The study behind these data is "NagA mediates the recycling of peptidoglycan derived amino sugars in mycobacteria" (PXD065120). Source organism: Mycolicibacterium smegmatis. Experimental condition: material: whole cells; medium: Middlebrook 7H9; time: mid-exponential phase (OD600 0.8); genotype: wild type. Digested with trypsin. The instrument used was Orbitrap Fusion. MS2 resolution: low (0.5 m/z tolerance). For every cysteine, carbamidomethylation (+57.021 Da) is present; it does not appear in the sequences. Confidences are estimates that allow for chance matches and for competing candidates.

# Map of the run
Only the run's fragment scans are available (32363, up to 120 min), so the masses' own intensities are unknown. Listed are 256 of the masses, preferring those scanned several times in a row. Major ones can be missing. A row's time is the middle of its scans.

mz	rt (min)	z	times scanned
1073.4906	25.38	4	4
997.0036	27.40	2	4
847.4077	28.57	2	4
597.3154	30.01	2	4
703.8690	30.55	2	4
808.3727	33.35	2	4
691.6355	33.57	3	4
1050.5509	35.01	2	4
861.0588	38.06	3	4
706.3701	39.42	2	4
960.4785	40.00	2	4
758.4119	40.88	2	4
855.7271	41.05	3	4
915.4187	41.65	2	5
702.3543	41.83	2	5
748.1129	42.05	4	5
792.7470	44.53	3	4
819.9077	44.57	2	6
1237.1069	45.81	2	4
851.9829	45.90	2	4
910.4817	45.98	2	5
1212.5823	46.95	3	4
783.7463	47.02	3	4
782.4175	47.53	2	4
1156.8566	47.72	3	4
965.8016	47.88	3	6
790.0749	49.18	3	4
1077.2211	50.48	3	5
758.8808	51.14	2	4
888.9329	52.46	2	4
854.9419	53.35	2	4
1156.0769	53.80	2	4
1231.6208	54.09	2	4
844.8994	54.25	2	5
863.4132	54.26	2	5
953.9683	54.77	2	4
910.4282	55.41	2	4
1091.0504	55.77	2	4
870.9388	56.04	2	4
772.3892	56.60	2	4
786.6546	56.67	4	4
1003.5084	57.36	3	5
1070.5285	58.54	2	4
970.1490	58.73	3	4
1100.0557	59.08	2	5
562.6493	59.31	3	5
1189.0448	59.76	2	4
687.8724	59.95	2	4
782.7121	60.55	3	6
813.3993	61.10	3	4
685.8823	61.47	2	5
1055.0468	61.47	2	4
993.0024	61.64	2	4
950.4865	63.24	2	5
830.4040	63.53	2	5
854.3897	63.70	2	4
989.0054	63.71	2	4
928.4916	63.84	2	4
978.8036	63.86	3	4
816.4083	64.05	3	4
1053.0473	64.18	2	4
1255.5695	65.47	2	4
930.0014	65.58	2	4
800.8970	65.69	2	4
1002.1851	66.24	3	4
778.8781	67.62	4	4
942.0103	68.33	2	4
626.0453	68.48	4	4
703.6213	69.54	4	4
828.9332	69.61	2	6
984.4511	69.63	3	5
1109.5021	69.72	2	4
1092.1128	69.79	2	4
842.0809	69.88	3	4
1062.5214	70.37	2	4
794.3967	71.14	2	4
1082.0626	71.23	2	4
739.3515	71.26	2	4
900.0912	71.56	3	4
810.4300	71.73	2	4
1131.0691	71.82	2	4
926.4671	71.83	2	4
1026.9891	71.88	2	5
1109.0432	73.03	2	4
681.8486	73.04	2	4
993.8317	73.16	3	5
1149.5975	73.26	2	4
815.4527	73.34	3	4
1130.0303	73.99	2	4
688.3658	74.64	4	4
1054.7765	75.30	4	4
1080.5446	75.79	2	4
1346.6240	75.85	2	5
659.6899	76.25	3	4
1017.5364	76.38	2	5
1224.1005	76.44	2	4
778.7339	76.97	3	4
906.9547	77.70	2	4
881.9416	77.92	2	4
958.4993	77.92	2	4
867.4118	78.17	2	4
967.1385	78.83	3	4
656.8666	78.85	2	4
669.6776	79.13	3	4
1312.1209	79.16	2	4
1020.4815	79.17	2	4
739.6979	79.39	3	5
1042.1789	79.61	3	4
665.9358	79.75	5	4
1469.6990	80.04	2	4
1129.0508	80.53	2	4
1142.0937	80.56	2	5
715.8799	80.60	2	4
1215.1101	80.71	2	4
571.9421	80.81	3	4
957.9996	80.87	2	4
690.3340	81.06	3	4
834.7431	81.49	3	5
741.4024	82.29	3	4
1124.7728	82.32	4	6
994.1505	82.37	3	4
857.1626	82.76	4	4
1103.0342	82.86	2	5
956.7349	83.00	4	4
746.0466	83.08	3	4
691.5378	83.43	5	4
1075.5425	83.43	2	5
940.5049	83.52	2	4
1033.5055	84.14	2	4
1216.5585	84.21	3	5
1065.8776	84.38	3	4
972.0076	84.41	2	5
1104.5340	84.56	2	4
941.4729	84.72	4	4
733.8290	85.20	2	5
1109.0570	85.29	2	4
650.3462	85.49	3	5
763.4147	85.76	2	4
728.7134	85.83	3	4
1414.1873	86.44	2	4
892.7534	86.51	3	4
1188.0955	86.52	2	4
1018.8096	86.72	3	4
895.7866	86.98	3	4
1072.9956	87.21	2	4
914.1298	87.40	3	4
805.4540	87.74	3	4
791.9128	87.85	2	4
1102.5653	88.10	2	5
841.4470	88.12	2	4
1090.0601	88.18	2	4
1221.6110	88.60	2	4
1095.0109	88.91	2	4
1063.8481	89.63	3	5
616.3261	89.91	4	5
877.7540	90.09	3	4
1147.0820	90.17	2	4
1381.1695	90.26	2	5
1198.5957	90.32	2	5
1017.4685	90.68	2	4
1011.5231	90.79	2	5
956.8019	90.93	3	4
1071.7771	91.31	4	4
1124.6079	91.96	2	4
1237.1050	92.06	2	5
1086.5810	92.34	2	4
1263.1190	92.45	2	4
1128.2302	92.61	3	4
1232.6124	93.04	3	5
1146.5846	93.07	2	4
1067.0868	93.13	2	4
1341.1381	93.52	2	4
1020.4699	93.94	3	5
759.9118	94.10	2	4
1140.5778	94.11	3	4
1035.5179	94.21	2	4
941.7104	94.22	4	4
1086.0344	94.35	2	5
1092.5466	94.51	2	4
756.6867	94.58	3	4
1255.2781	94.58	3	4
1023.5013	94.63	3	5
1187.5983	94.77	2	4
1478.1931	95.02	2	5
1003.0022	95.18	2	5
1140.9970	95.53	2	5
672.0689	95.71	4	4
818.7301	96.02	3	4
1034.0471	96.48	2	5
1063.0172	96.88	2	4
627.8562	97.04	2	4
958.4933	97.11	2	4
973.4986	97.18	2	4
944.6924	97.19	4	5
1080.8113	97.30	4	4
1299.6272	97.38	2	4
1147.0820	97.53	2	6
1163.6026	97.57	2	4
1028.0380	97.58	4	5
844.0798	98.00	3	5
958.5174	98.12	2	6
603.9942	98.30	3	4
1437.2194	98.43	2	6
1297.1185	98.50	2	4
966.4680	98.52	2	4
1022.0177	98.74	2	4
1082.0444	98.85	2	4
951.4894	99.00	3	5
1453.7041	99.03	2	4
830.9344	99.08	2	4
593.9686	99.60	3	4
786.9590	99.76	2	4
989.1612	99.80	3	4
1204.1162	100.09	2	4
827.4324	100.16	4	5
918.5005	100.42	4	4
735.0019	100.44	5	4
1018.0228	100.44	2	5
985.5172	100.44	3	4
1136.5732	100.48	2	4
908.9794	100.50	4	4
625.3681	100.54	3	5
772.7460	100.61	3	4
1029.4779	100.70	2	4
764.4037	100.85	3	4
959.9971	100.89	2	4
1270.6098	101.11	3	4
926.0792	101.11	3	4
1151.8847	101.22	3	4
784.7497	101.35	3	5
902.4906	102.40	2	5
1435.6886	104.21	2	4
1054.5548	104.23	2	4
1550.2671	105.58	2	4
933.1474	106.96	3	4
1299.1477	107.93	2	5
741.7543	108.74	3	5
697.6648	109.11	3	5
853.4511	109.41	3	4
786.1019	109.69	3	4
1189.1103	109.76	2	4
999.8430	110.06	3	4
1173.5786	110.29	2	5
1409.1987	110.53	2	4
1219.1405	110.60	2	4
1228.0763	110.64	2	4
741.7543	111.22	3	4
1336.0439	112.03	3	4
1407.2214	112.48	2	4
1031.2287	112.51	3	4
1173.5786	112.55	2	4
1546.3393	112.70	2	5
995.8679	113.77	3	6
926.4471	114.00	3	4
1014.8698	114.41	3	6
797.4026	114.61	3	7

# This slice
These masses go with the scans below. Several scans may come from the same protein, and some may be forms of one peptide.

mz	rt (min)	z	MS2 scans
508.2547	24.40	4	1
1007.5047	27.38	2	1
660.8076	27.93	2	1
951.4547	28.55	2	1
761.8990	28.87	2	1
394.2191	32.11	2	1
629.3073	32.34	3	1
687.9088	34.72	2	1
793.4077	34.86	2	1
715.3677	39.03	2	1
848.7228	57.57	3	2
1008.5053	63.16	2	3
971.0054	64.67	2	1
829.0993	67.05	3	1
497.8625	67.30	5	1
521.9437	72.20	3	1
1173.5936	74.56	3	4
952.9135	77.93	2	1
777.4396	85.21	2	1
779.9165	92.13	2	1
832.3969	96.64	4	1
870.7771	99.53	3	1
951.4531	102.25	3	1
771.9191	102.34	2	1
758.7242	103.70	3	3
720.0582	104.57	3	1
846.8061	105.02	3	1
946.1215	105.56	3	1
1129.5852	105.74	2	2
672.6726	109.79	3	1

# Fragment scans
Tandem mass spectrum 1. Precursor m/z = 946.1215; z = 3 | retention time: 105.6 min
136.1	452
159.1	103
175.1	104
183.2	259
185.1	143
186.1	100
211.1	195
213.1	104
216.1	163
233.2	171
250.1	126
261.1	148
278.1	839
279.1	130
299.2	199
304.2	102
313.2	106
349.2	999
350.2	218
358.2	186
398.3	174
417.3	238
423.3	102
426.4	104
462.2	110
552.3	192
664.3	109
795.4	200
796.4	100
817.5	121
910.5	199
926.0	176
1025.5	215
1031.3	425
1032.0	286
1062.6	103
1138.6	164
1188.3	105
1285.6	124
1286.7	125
Best hit: YNALVTNPLFASMEFIDDKDEFTR (prob. 0.99)
Marked peaks: 136.1 Imm-Y, 175.1 y1, 250.1 a2, 261.1 b2-17, 278.1 b2, 349.2 b3, 350.2 b3 isotope, 398.3 y6(2+), 423.3 y3, 462.2 b4, 552.3 y4, 795.4 y6, 796.4 y6 isotope, 910.5 y7, 926.0 y15(2+), 1025.5 y8, 1031.3 y17(2+), 1138.6 y9, 1188.3 y20(2+), 1285.6 y10, 1286.7 y10 isotope

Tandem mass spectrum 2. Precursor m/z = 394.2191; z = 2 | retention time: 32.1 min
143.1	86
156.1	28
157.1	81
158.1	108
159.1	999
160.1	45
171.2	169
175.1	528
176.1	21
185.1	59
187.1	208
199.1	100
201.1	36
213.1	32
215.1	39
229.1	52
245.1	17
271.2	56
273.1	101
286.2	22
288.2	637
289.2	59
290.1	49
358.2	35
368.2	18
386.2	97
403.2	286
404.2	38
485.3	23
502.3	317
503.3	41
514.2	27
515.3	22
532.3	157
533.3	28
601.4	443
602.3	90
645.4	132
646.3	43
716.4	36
Best hit: AALEDLR (prob. 0.99)
Marked peaks: 143.1 b2, 157.1 y1-18, 158.1 y1-17, 175.1 y1, 271.2 y2-17, 288.2 y2, 368.2 b4-17, 403.2 y3, 404.2 y3 isotope, 514.2 y4-18, 532.3 y4, 533.3 y4 isotope, 645.4 y5, 646.3 y5 isotope, 716.4 y6

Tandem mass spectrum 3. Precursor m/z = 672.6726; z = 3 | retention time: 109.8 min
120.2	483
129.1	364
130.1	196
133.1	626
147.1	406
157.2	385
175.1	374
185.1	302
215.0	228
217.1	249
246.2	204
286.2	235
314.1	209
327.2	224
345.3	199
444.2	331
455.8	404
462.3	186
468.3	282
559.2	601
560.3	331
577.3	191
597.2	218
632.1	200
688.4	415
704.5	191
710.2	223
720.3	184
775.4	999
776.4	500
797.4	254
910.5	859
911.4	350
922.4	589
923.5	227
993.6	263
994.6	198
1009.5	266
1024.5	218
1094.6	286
Best hit: ISIEHNTDIAFSEDVVAR (prob. 0.99)
Marked peaks: 120.2 Imm-F, 157.2 y1-18, 175.1 y1, 246.2 y2, 286.2 a3, 314.1 b3, 327.2 y3-18, 345.3 y3, 444.2 y4, 455.8 b8(2+), 559.2 y5, 688.4 y6, 720.3 b13-18(2+), 775.4 y7, 776.4 y7 isotope, 910.5 b8, 911.4 b8 isotope, 922.4 y8, 923.5 y8 isotope, 993.6 y9, 994.6 y9 isotope, 1094.6 b10

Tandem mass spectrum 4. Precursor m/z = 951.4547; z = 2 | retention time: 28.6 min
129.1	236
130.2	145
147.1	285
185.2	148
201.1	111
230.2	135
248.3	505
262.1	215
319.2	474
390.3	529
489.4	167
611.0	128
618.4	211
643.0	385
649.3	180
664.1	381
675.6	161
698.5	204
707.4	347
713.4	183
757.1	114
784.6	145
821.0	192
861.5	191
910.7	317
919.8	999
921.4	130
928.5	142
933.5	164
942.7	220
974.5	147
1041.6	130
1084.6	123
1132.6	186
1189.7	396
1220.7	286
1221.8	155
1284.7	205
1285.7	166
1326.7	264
Best hit: M[Oxidation]NTGGVHGSALGADEVAATK (prob. 0.99)
Marked peaks: 129.1 y1-18, 147.1 y1, 230.2 y2-18, 248.3 y2, 262.1 b2, 319.2 y3, 390.3 y4, 489.4 y5, 618.4 y6, 643.0 b14(2+), 664.1 y14(2+), 707.4 b15(2+), 713.4 b7, 757.1 b16(2+), 821.0 y18(2+), 861.5 y9, 928.5 b10, 942.7 prec-18(2+), 974.5 y10, 1041.6 b11, 1132.6 y12, 1189.7 y13, 1284.7 b14, 1285.7 b14 isotope, 1326.7 y14

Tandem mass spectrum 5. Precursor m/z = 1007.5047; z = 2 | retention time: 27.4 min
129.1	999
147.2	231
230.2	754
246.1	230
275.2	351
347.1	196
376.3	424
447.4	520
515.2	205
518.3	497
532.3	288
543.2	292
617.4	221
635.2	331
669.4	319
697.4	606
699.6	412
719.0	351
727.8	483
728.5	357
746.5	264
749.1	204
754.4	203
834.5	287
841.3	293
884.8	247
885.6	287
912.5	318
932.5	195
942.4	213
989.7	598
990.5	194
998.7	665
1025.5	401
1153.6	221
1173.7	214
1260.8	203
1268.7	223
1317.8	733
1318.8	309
Best hit: MNTGGVHGSALGADEVAATKK (prob. 0.99)
Marked peaks: 129.1 y1-18, 147.2 y1, 246.1 b2, 275.2 y2, 347.1 b3, 376.3 y3, 447.4 y4, 518.3 y5, 532.3 a6, 543.2 b6-17, 617.4 y6, 635.2 b14(2+), 669.4 a7, 697.4 b7, 699.6 b15(2+), 727.8 y15(2+), 746.5 y7, 749.1 b16(2+), 754.4 b8, 834.5 y18(2+), 841.3 b9, 912.5 b10, 932.5 y9, 942.4 y20(2+), 989.7 y10, 990.5 y10 isotope, 998.7 prec-18(2+), 1025.5 b11, 1153.6 b13, 1173.7 y12, 1260.8 y13, 1268.7 b14, 1317.8 y14, 1318.8 y14 isotope

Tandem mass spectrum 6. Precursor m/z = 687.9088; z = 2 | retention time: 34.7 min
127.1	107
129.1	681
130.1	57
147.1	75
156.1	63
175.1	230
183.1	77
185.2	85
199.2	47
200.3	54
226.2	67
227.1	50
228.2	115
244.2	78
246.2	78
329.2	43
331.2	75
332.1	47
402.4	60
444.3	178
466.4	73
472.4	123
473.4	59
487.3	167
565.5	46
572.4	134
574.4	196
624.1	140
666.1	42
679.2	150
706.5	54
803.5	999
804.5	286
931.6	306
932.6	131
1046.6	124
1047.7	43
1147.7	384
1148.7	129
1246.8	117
Best hit: KVTDKPSFIALR (prob. 0.98)
Marked peaks: 175.1 y1, 200.3 a2, 228.2 b2, 329.2 b3, 402.4 y7(2+), 444.3 b4, 466.4 y8(2+), 472.4 y4, 565.5 y10-18(2+), 572.4 b5, 574.4 y10(2+), 624.1 y11(2+), 679.2 prec-18(2+), 706.5 y6, 803.5 y7, 804.5 y7 isotope, 931.6 y8, 932.6 y8 isotope, 1046.6 y9, 1047.7 y9 isotope, 1147.7 y10, 1148.7 y10 isotope, 1246.8 y11

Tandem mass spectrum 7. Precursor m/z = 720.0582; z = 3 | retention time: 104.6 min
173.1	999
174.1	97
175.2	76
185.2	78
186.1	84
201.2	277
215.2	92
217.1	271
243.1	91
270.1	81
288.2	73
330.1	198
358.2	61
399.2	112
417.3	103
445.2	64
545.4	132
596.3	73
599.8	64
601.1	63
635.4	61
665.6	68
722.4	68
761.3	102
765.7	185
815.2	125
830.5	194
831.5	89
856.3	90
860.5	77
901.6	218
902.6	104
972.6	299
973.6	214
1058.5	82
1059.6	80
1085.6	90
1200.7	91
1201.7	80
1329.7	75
Best hit: SISEIVSLEDIAAGIDKLER (prob. 0.99)
Marked peaks: 173.1 a2, 175.2 y1, 201.2 b2, 270.1 b3-18, 288.2 b3, 399.2 b4-18 or y3-18, 417.3 y3 or b4, 545.4 y4, 601.1 y11(2+), 665.6 y12(2+), 765.7 y14(2+), 815.2 y15(2+), 830.5 y7, 831.5 y7 isotope, 901.6 y8, 902.6 y8 isotope, 972.6 y9, 973.6 y9 isotope, 1085.6 y10, 1200.7 y11, 1201.7 y11 isotope, 1329.7 y12

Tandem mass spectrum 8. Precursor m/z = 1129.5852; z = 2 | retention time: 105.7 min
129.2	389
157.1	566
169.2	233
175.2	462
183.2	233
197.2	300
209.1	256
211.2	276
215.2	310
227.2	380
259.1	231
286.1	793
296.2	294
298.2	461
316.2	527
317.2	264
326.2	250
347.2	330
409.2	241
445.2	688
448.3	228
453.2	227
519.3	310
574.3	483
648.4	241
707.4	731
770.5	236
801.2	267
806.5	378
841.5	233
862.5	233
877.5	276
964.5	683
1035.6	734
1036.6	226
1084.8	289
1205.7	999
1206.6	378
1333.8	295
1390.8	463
Best hit: GVEITTGPLGQGLASAVGMAMAAR (prob. 0.99)
Marked peaks: 129.2 a2, 157.1 b2, 175.2 y1, 286.1 b3, 317.2 y3, 448.3 y4, 519.3 y5, 707.4 y7, 801.2 y17(2+), 806.5 y8, 877.5 y9, 964.5 y10, 1035.6 y11, 1205.7 y13, 1206.6 y13 isotope, 1333.8 y14, 1390.8 y15

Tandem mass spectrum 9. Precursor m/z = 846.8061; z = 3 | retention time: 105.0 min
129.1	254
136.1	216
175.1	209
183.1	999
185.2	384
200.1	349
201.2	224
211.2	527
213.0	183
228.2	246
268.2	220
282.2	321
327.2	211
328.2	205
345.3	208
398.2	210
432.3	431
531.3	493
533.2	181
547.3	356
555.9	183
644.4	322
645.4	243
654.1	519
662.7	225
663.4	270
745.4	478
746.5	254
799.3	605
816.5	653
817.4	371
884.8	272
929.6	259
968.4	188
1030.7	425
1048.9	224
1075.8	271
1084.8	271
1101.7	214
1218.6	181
Best hit: QVLGHLGYQNVDIATLATLVSLGR (prob. 0.99)
Marked peaks: 136.1 Imm-Y, 175.1 y1, 200.1 a2, 228.2 b2, 268.2 b5(2+), 327.2 y3-18, 345.3 y3, 398.2 b4, 432.3 y4, 531.3 y5, 555.9 b10(2+), 644.4 y6, 662.7 b12(2+), 745.4 y7, 746.5 y7 isotope, 816.5 y8, 817.4 y8 isotope, 929.6 y9, 968.4 a9, 1030.7 y10, 1101.7 y11

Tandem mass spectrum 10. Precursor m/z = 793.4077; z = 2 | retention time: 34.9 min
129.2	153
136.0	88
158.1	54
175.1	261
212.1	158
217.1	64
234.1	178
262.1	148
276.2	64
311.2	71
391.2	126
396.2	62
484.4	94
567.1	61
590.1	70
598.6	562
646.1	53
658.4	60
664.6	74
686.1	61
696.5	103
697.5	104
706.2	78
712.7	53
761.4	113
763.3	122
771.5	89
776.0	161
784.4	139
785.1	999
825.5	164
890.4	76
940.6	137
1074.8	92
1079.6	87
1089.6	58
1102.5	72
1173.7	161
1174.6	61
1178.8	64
Best hit: NFEVRDEVIAHTR (prob. 0.99)
Marked peaks: 158.1 y1-17, 175.1 y1, 234.1 a2, 262.1 b2, 276.2 y2, 391.2 b3, 396.2 y3-17, 484.4 y4, 598.6 y10(2+), 696.5 y6, 761.4 b6, 784.4 prec-18(2+), 825.5 y7, 890.4 b7, 940.6 y8, 1079.6 y9-17, 1102.5 b9, 1173.7 b10, 1174.6 b10 isotope

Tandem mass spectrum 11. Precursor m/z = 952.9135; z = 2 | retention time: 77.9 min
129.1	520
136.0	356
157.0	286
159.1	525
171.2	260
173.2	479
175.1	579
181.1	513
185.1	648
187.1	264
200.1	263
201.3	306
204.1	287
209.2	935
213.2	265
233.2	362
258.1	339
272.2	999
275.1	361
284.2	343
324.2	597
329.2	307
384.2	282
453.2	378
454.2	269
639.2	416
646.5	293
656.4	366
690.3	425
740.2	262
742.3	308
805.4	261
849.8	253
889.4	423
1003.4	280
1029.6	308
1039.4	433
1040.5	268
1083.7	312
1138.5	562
Best hit: AHDEWQVSFDEWAER (prob. 0.99)
Marked peaks: 157.0 y1-18, 159.1 Imm-W, 175.1 y1, 181.1 a2, 209.2 b2, 324.2 b3, 453.2 b4, 639.2 b5, 690.3 y5, 805.4 y6, 1039.4 y8, 1040.5 y8 isotope, 1138.5 y9

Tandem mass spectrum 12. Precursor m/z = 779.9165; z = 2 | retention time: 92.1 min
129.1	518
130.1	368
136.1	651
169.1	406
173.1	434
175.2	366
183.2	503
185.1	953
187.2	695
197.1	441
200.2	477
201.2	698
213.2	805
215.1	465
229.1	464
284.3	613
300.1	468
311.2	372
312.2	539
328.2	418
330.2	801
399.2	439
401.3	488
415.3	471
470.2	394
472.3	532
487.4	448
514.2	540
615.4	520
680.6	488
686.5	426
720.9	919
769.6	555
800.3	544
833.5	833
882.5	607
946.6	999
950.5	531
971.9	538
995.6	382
Best hit: LGIDDVLM[Oxidation]AQAAGIR (prob. 0.99)
Marked peaks: 175.2 y1, 284.3 b3, 399.2 b4, 487.4 y5, 514.2 b5, 615.4 y6, 686.5 y7, 833.5 y8, 946.6 y9

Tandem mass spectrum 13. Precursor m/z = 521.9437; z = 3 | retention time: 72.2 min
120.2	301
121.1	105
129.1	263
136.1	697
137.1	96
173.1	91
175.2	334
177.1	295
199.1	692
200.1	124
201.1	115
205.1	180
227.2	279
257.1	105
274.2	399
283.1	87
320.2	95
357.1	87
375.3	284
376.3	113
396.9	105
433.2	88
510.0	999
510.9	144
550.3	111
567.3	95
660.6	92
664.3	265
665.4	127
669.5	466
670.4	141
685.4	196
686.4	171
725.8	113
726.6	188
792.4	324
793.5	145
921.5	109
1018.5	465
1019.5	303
Best hit: ILGFDPEKNFEVR (prob. 0.99)
Marked peaks: 120.2 Imm-F, 175.2 y1, 199.1 a2, 227.2 b2, 257.1 y2-17, 274.2 y2, 396.9 y6(2+), 510.0 y8(2+), 550.3 y4, 567.3 y9(2+), 664.3 y5, 665.4 y5 isotope, 669.5 y11(2+), 725.8 y12(2+), 792.4 y6, 793.5 y6 isotope, 921.5 y7, 1018.5 y8, 1019.5 y8 isotope

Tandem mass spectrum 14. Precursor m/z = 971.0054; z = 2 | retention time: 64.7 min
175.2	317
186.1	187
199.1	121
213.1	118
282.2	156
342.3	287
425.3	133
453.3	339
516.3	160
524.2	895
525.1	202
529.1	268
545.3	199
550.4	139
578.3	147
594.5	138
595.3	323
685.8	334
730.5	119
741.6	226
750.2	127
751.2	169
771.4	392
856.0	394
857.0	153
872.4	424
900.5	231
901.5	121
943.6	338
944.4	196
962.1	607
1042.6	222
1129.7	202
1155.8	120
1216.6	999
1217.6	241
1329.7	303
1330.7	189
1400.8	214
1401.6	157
Best hit: QGLGNAAISSVATPEQLER (prob. 0.99)
Marked peaks: 175.2 y1, 186.1 b2, 282.2 b3-17, 453.3 b5-17, 524.2 b6-17, 525.1 b6-17 isotope, 545.3 y4, 595.3 b7-17, 771.4 y6, 872.4 y7, 943.6 y8, 962.1 prec-18(2+), 1042.6 y9, 1129.7 y10, 1216.6 y11, 1217.6 y11 isotope, 1329.7 y12, 1330.7 y12 isotope, 1400.8 y13, 1401.6 y13 isotope

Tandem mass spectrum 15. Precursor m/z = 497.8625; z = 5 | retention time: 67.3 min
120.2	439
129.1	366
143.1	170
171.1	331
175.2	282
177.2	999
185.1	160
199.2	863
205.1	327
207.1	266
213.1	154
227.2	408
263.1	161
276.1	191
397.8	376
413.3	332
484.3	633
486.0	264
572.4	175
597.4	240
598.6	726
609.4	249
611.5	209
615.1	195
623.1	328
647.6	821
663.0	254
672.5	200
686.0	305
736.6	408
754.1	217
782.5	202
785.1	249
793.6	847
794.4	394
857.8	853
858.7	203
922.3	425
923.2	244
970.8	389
Compared with scan 10, this peptide measures about 899.48 Da heavier. The peaks in common include scan 10's y1, y2, y4 and y10(2+).
Best hit: ILGFDPEKNFEVRDEVIAHTR (prob. 0.99)
Marked peaks: 120.2 Imm-F, 175.2 y1, 199.2 a2, 207.1 y3(2+), 227.2 b2, 276.1 y2, 413.3 y3, 484.3 y4, 572.4 b10-18(2+) or y14(3+), 597.4 y5, 598.6 y10(2+), 615.1 y15(3+), 647.6 y16(3+), 663.0 y11(2+), 686.0 y17(3+), 736.6 y12(2+), 754.1 y19(3+), 793.6 y13(2+), 857.8 y14(2+), 922.3 y15(2+), 970.8 y16(2+)

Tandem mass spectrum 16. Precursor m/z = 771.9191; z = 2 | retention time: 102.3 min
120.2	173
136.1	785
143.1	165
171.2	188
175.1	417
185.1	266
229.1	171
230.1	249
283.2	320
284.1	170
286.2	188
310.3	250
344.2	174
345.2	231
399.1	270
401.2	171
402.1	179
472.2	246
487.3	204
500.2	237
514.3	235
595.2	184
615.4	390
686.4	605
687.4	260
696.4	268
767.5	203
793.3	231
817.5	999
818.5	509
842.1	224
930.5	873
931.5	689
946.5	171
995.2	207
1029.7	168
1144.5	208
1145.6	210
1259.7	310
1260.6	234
Relative to scan 12, this peptide measures about 15.99 Da lighter. Recurring here: that scan's b4, b5, y1, y5, y6 and y7. Moved by the same mass: that scan's y8 to 817.5, y9 to 930.5.
Best hit: LGIDDVLMAQAAGIR (prob. 0.99)
Marked peaks: 143.1 a2, 171.2 b2, 175.1 y1, 345.2 y3, 399.1 b4, 487.3 y5, 514.3 b5, 595.2 b6-18, 615.4 y6, 686.4 y7, 687.4 y7 isotope, 817.5 y8, 818.5 y8 isotope, 930.5 y9, 1029.7 y10, 1144.5 y11, 1259.7 y12, 1260.6 y12 isotope

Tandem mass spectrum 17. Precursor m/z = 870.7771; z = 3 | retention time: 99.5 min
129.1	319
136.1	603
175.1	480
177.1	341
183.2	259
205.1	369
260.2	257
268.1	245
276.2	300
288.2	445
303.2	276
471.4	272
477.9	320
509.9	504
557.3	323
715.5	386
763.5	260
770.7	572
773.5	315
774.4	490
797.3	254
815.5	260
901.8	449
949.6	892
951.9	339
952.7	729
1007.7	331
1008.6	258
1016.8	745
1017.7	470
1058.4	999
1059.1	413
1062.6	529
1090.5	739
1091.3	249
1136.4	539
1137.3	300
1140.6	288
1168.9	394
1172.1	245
Best hit: GFAGVM[Oxidation]ETFDNTRPIVAAMAVGIAR (prob. 0.90)
Marked peaks: 175.1 y1, 177.1 a2, 205.1 b2, 276.2 b3, 770.7 y15(2+) or b14(2+), 901.8 y17(2+), 951.9 y18(2+), 1016.8 y19(2+), 1090.5 y20(2+)

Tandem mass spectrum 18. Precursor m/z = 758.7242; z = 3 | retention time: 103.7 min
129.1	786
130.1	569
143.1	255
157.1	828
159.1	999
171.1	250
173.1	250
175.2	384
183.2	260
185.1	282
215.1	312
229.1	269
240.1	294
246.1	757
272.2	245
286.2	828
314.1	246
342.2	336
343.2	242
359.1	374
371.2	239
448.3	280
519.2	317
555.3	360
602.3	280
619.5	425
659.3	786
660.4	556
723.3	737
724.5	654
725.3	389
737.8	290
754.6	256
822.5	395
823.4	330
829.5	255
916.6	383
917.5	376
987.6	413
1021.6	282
Compared with scan 8, this peptide measures about 15.99 Da heavier. Recurring here: that scan's b2, b3, y1, y4 and y5. Moved by the same mass: that scan's y7 to 723.3, y8 to 822.5.
Best hit: GVEITTGPLGQGLASAVGM[Oxidation]AMAAR (prob. 0.90)
Marked peaks: 129.1 a2, 157.1 b2, 159.1 y3(2+), 175.2 y1, 229.1 y2-17, 246.1 y2, 286.2 b3, 371.2 a4, 448.3 y4, 519.2 y5, 602.3 y13-18(2+), 723.3 y7, 822.5 y8

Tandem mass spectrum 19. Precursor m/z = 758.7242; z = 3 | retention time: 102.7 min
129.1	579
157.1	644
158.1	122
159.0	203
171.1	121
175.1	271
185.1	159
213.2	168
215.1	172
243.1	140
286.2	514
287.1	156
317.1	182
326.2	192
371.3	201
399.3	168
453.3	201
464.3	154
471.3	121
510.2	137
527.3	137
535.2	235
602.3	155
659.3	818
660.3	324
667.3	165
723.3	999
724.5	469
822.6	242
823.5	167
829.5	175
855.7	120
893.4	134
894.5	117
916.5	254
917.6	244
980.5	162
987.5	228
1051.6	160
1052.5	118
Same precursor as scan 18. A modification may sit on another residue here, which would move the fragments between the two sites. Shared peaks include that scan's b2, b3, y1 and y7.
Best hit: GVEITTGPLGQGLASAVGMAM[Oxidation]AAR (prob. 0.98)
Marked peaks: 129.1 a2, 157.1 b2, 175.1 y1, 286.2 b3, 317.1 y3, 371.3 a4, 399.3 b4, 464.3 y4, 527.3 b11(2+), 535.2 y5, 602.3 y13-18(2+), 723.3 y7, 724.5 y7 isotope, 893.4 y9, 980.5 y10, 1051.6 y11, 1052.5 y11 isotope

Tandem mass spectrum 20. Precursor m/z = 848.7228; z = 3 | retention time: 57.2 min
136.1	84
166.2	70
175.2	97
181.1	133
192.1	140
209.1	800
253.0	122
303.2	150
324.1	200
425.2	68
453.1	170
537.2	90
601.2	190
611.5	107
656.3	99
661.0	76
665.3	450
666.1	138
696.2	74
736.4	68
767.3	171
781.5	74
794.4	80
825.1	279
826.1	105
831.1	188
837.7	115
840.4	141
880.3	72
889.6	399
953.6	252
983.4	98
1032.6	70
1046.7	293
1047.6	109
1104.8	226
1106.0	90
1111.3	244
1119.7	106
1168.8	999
Compared with scan 11, the neutral mass is about 639.33 Da heavier. The peaks in common include scan 11's b2, b3 and b4.
Best hit: AHDEWQVSFDEWAEREPERK (prob. 0.90)
Marked peaks: 181.1 a2, 209.1 b2, 303.2 y2, 324.1 b3, 425.2 a4, 453.1 b4, 665.3 y10(2+), 767.3 b6, 825.1 y19(3+), 831.1 y13-18(2+), 840.4 y13(2+), 880.3 y14-18(2+), 889.6 y14(2+), 953.6 y15(2+), 1046.7 y16(2+), 1111.3 y17(2+), 1168.8 y18(2+)

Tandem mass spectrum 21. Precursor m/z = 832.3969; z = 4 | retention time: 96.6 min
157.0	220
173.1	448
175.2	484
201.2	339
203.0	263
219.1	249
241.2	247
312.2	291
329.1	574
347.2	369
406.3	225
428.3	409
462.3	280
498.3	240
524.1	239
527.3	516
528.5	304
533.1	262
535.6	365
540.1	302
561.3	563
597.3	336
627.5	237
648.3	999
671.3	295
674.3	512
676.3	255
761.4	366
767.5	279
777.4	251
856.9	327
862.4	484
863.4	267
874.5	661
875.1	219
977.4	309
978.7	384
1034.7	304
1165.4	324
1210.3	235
Best hit: TTAEEITALTQPNHPDDWTDLDTLSVDTAR (prob. 0.90)
Marked peaks: 175.2 y1, 203.0 b2, 347.2 y3, 462.3 y4, 561.3 y5, 648.3 y6, 761.4 y7, 862.4 y8, 863.4 y8 isotope, 977.4 y9

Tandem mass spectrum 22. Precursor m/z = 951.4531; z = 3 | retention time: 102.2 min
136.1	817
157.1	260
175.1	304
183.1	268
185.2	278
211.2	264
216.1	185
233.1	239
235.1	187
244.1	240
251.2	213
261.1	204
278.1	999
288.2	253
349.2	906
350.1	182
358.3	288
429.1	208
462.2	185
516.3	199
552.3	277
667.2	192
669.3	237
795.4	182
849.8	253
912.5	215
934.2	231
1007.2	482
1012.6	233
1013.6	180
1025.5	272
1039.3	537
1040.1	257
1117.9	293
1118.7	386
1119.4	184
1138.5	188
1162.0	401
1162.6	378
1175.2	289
Compared with scan 1, this peptide measures about 15.99 Da heavier. Shared peaks include scan 1's b2, b3, b4, y1, y4, y6, y8 and y9. Shifted by that mass, divided by the ion's charge: scan 1's y15(2+) to 934.2, y17(2+) to 1039.3.
Best hit: YNALVTNPLFASM[Oxidation]EFIDDKDEFTR (prob. 0.90)
Marked peaks: 136.1 Imm-Y, 157.1 y1-18, 175.1 y1, 261.1 b2-17, 278.1 b2, 349.2 b3, 350.1 b3 isotope, 462.2 b4, 552.3 y4, 667.2 y5, 795.4 y6, 934.2 y15(2+), 1025.5 y8, 1039.3 y17(2+), 1138.5 y9

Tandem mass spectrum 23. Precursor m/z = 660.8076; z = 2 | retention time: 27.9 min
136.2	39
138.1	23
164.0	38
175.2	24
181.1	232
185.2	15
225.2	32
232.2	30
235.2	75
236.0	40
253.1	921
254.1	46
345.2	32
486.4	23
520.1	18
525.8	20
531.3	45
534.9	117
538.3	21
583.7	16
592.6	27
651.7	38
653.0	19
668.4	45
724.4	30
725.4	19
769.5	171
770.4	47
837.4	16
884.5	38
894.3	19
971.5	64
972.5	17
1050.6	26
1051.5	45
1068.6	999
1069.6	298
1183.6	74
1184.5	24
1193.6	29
Best hit: HDPSDTHWLGR (prob. 0.99)
Marked peaks: 175.2 y1, 225.2 a2, 232.2 y2, 235.2 b2-18, 253.1 b2, 345.2 y3, 486.4 y8(2+), 525.8 y9-18(2+), 531.3 y4, 534.9 y9(2+), 651.7 prec-18(2+), 668.4 y5, 769.5 y6, 770.4 y6 isotope, 884.5 y7, 971.5 y8, 972.5 y8 isotope, 1050.6 y9-18, 1051.5 y9-17, 1068.6 y9, 1069.6 y9 isotope, 1183.6 y10, 1184.5 y10 isotope

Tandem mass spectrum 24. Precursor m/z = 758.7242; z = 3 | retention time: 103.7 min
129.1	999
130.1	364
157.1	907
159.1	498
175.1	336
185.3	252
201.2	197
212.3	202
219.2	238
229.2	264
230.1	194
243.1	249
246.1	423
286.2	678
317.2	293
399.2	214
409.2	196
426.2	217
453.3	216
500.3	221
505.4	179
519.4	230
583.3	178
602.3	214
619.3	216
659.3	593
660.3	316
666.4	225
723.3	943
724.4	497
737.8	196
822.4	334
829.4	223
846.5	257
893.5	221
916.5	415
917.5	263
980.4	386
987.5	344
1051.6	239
The same precursor as scan 18 and at about the same time. The peaks in common include that scan's b2, b3, y1, y2, y3(2+), y5, y7 and y8.
Best hit: GVEITTGPLGQGLASAVGM[Oxidation]AMAAR (prob. 0.90); alternatively GVEITTGPLGQGLASAVGMAM[Oxidation]AAR (prob. 0.05)
Marked peaks (first sequence): 129.1 a2, 157.1 b2, 159.1 y3(2+), 175.1 y1, 229.2 y2-17, 246.1 y2, 286.2 b3, 317.2 y3, 399.2 b4, 500.3 b5, 519.4 y5, 602.3 y13-18(2+), 666.4 y6, 723.3 y7, 724.4 y7 isotope, 822.4 y8, 893.5 y9, 980.4 y10, 1051.6 y11

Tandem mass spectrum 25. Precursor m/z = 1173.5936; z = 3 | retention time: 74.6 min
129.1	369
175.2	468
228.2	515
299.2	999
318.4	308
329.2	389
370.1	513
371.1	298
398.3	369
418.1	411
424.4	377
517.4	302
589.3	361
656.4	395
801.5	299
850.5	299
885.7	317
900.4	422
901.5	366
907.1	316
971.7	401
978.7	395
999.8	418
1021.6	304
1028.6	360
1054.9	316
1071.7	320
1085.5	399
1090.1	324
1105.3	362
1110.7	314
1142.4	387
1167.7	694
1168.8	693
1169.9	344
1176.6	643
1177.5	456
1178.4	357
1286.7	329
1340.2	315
Best hit: AGVAVFAPHPGTAPGAHETEGAGPGDPVAVAAAGLAEAK (prob. 0.90)
Marked peaks: 129.1 b2, 228.2 b3, 299.2 b4, 398.3 b5, 418.1 y4, 589.3 b13(2+), 801.5 y9, 850.5 b9, 900.4 y10, 907.1 b30(3+), 971.7 y11, 1167.7 y13, 1176.6 b13 or b26(2+), 1286.7 y29(2+)

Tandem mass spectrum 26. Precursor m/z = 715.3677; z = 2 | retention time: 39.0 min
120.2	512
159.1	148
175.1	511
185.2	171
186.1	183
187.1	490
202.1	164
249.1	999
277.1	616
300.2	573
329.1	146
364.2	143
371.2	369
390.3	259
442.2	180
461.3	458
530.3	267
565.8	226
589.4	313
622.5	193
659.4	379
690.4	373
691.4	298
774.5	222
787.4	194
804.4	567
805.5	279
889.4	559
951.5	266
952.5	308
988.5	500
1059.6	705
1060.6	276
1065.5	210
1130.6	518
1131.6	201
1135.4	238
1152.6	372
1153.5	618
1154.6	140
Best hit: DALAAVDDKQLDR (prob. 0.99)
Marked peaks: 159.1 a2, 175.1 y1, 187.1 b2, 300.2 b3, 371.2 b4, 442.2 b5, 530.3 y9(2+), 565.8 y10(2+), 622.5 y11(2+), 659.4 y5, 774.5 y6, 889.4 y7, 988.5 y8, 1059.6 y9, 1060.6 y9 isotope, 1130.6 y10, 1131.6 y10 isotope

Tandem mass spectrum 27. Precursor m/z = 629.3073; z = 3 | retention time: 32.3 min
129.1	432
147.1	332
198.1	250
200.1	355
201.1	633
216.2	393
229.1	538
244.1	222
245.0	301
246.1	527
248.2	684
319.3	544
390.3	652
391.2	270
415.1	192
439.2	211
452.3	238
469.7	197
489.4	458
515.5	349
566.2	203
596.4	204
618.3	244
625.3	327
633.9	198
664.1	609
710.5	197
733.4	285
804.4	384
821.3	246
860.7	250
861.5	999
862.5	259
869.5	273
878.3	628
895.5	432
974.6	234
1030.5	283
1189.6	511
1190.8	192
Relative to scan 4, this peptide measures about 15.99 Da lighter. Recurring here: that scan's y4, y5, y6, y9, y10, y13, y14(2+) and y18(2+). Shifted by that mass: scan 4's b2 to 246.1.
Best hit: MNTGGVHGSALGADEVAATK (prob. 0.99)
Marked peaks: 129.1 y1-18, 147.1 y1, 229.1 b2-17, 246.1 b2, 248.2 y2, 319.3 y3, 390.3 y4, 489.4 y5, 618.3 y6, 664.1 y14(2+), 733.4 y7, 804.4 y8, 821.3 y18(2+), 861.5 y9, 862.5 y9 isotope, 878.3 y19(2+), 974.6 y10, 1189.6 y13, 1190.8 y13 isotope

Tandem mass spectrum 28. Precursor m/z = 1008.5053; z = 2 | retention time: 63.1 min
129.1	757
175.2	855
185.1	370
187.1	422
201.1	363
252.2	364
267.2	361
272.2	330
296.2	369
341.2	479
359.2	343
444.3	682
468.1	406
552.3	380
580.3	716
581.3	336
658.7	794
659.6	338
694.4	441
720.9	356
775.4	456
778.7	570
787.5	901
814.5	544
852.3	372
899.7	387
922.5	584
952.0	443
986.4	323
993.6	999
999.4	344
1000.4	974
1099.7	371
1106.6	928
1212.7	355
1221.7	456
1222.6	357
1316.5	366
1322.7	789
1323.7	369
Same neutral mass as scan 3, at another charge, but 47 min earlier. The peaks in common include scan 3's y1, y4, y7, y8 and y9.
Best hit: ISIEHNTDIAFSEDVVAR (prob. 0.99)
Marked peaks: 175.2 y1, 201.1 b2, 296.2 b3-18, 444.3 y4, 580.3 b5, 581.3 b5 isotope, 694.4 b6, 775.4 y7, 787.5 y14(2+), 922.5 y8, 952.0 y17(2+), 993.6 y9, 999.4 prec-18(2+), 1106.6 y10, 1221.7 y11, 1222.6 y11 isotope, 1322.7 y12, 1323.7 y12 isotope

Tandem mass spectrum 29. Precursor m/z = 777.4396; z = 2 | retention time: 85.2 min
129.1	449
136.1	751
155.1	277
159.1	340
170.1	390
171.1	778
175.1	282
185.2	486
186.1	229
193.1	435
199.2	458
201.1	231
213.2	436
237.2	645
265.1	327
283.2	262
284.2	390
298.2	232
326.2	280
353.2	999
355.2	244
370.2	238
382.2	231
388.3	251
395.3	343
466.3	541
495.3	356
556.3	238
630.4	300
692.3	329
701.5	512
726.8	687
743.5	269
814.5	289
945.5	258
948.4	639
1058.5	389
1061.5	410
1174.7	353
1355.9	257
Best hit: TPPTVIMLAGLQGAGK (prob. 0.90)
Marked peaks: 129.1 y1-18, 171.1 a2, 199.2 b2, 556.3 y6-17, 630.4 y7, 701.5 y8, 726.8 y15(2+), 814.5 y9, 945.5 y10, 1058.5 y11, 1355.9 y14

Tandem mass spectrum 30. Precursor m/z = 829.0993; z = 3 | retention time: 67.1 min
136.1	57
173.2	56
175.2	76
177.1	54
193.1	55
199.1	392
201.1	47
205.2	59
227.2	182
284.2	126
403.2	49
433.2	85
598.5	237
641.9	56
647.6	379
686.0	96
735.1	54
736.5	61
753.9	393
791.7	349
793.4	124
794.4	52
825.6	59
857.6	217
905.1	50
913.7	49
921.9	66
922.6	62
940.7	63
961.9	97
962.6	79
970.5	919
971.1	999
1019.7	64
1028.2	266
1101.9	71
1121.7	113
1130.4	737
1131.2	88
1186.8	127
The same neutral mass as scan 15, in a different charge state and at about the same time. The peaks in common include that scan's y10(2+), y12(2+), y13(2+), y14(2+), y15(2+), y16(2+), y16(3+) and y19(3+).
Best hit: ILGFDPEKNFEVRDEVIAHTR (prob. 0.99)
Marked peaks: 175.2 y1, 199.1 a2, 227.2 b2, 284.2 b3, 403.2 a4, 598.5 y10(2+), 647.6 y16(3+), 686.0 y17(3+) or b18-18(3+), 736.5 y12(2+), 753.9 y19(3+), 791.7 y20(3+), 793.4 y13(2+), 825.6 y7, 857.6 y14(2+), 921.9 y15(2+), 940.7 y8, 961.9 y16-18(2+) or y16-17(2+), 970.5 y16(2+), 1028.2 y17(2+) or b18-18(2+), 1101.9 y18(2+), 1130.4 y19(2+), 1186.8 y20(2+)

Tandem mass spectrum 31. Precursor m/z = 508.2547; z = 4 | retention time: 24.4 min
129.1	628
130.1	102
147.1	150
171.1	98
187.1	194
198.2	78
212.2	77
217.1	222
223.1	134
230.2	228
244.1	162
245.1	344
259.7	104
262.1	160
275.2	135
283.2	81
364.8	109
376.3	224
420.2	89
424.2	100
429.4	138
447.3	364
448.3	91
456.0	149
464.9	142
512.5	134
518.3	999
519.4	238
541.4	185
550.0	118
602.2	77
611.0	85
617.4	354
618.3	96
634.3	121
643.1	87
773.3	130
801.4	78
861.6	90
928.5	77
Against scan 5, the neutral mass is about 15.99 Da heavier. Shared peaks include scan 5's y1, y2, y3, y4, y5 and y6. Shifted by that mass, divided by the ion's charge: scan 5's b2 to 262.1, b10 to 928.5, b14(2+) to 643.1.
Best hit: M[Oxidation]NTGGVHGSALGADEVAATKK (prob. 0.99)
Marked peaks: 129.1 y1-18, 147.1 y1, 244.1 b2-18, 245.1 b2-17, 259.7 y5(2+), 262.1 b2, 275.2 y2, 376.3 y3, 420.2 b4, 429.4 b9(2+), 447.3 y4, 448.3 y4 isotope, 464.9 b10(2+), 512.5 b11-18(2+), 518.3 y5, 519.4 y5 isotope, 550.0 b12(2+), 617.4 y6, 618.3 y6 isotope, 643.1 b14(2+), 861.6 y8, 928.5 b10

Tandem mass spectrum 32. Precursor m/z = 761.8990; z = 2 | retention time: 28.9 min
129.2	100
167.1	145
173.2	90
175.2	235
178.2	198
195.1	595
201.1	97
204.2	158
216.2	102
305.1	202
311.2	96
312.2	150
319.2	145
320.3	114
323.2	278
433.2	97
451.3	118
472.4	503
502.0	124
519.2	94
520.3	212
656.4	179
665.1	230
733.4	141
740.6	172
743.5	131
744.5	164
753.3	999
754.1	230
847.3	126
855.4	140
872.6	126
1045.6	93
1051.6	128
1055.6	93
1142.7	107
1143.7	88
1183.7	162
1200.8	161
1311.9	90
Best hit: GHQGAAEMLRPISR (prob. 0.99)
Marked peaks: 167.1 a2, 175.2 y1, 195.1 b2, 305.1 b3-18, 323.2 b3, 433.2 b5-18, 451.3 b5, 472.4 y4, 665.1 y12(2+), 733.4 y13(2+), 753.3 prec-18(2+), 872.6 y7, 1051.6 b10, 1055.6 y9-17, 1143.7 y10, 1183.7 y11-17, 1200.8 y11

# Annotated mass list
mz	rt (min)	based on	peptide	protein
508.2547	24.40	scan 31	M[Oxidation]NTGGVHGSALGADEVAATKK	tkt
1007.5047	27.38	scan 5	MNTGGVHGSALGADEVAATKK	tkt
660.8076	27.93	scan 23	HDPSDTHWLGR	tkt
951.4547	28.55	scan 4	M[Oxidation]NTGGVHGSALGADEVAATK	tkt
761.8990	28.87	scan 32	GHQGAAEMLRPISR	fadE23
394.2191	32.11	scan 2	AALEDLR	fadE23
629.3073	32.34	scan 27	MNTGGVHGSALGADEVAATK	tkt
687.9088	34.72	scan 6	KVTDKPSFIALR	tkt
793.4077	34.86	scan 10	NFEVRDEVIAHTR	tkt
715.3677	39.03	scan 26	DALAAVDDKQLDR	ffh
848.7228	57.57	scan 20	AHDEWQVSFDEWAEREPERK	tkt
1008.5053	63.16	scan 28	ISIEHNTDIAFSEDVVAR	tkt
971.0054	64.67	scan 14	QGLGNAAISSVATPEQLER	fadE23
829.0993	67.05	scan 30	ILGFDPEKNFEVRDEVIAHTR	tkt
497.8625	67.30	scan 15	ILGFDPEKNFEVRDEVIAHTR	tkt
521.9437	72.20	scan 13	ILGFDPEKNFEVR	tkt
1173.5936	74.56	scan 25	AGVAVFAPHPGTAPGAHETEGAGPGDPVAVAAAGLAEAK	ffh
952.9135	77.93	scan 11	AHDEWQVSFDEWAER	tkt
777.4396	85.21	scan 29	TPPTVIMLAGLQGAGK	ffh
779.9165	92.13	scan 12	LGIDDVLM[Oxidation]AQAAGIR	ffh
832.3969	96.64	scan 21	TTAEEITALTQPNHPDDWTDLDTLSVDTAR	tkt
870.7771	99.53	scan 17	GFAGVM[Oxidation]ETFDNTRPIVAAMAVGIAR	fadE23
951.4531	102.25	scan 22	YNALVTNPLFASM[Oxidation]EFIDDKDEFTR	mqo
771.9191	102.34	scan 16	LGIDDVLMAQAAGIR	ffh
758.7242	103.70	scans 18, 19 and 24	GVEITTGPLGQGLASAVGMAM[Oxidation]AAR	tkt
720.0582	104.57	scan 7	SISEIVSLEDIAAGIDKLER	Dehydrogenase (A0R2Z4)
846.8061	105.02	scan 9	QVLGHLGYQNVDIATLATLVSLGR	Dehydrogenase (A0R2Z4)
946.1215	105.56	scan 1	YNALVTNPLFASMEFIDDKDEFTR	mqo
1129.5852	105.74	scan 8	GVEITTGPLGQGLASAVGMAMAAR	tkt
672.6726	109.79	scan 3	ISIEHNTDIAFSEDVVAR	tkt

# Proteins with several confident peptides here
- Scans 2, 14, 17 and 32: 4 peptides of Acyl-CoA dehydrogenase (fadE23, I7G5N6). These scans cover residues 18-31, 109-127 and 248-279 of its 406 residues.
- Scans 3, 4, 5, 6, 8, 10, 11, 13, 15, 18, 19, 20, 21, 23, 24, 27, 28, 30 and 31: 12 peptides of Transketolase (tkt, A0QWY0). These scans cover residues 2-31, 66-76, 127-150, 209-226, 255-266, 277-318 and 327-346 of its 696 residues.
- Scans 7 and 9: 2 peptides of Dehydrogenase (MSMEG_5287, A0R2Z4). These scans cover residues 287-310 and 316-335 of its 347 residues.
- Scans 12, 16, 25, 26 and 29: 4 peptides of Signal recognition particle protein (ffh, A0QV32). These scans cover residues 98-113, 154-192, 207-221 and 373-385 of its 522 residues.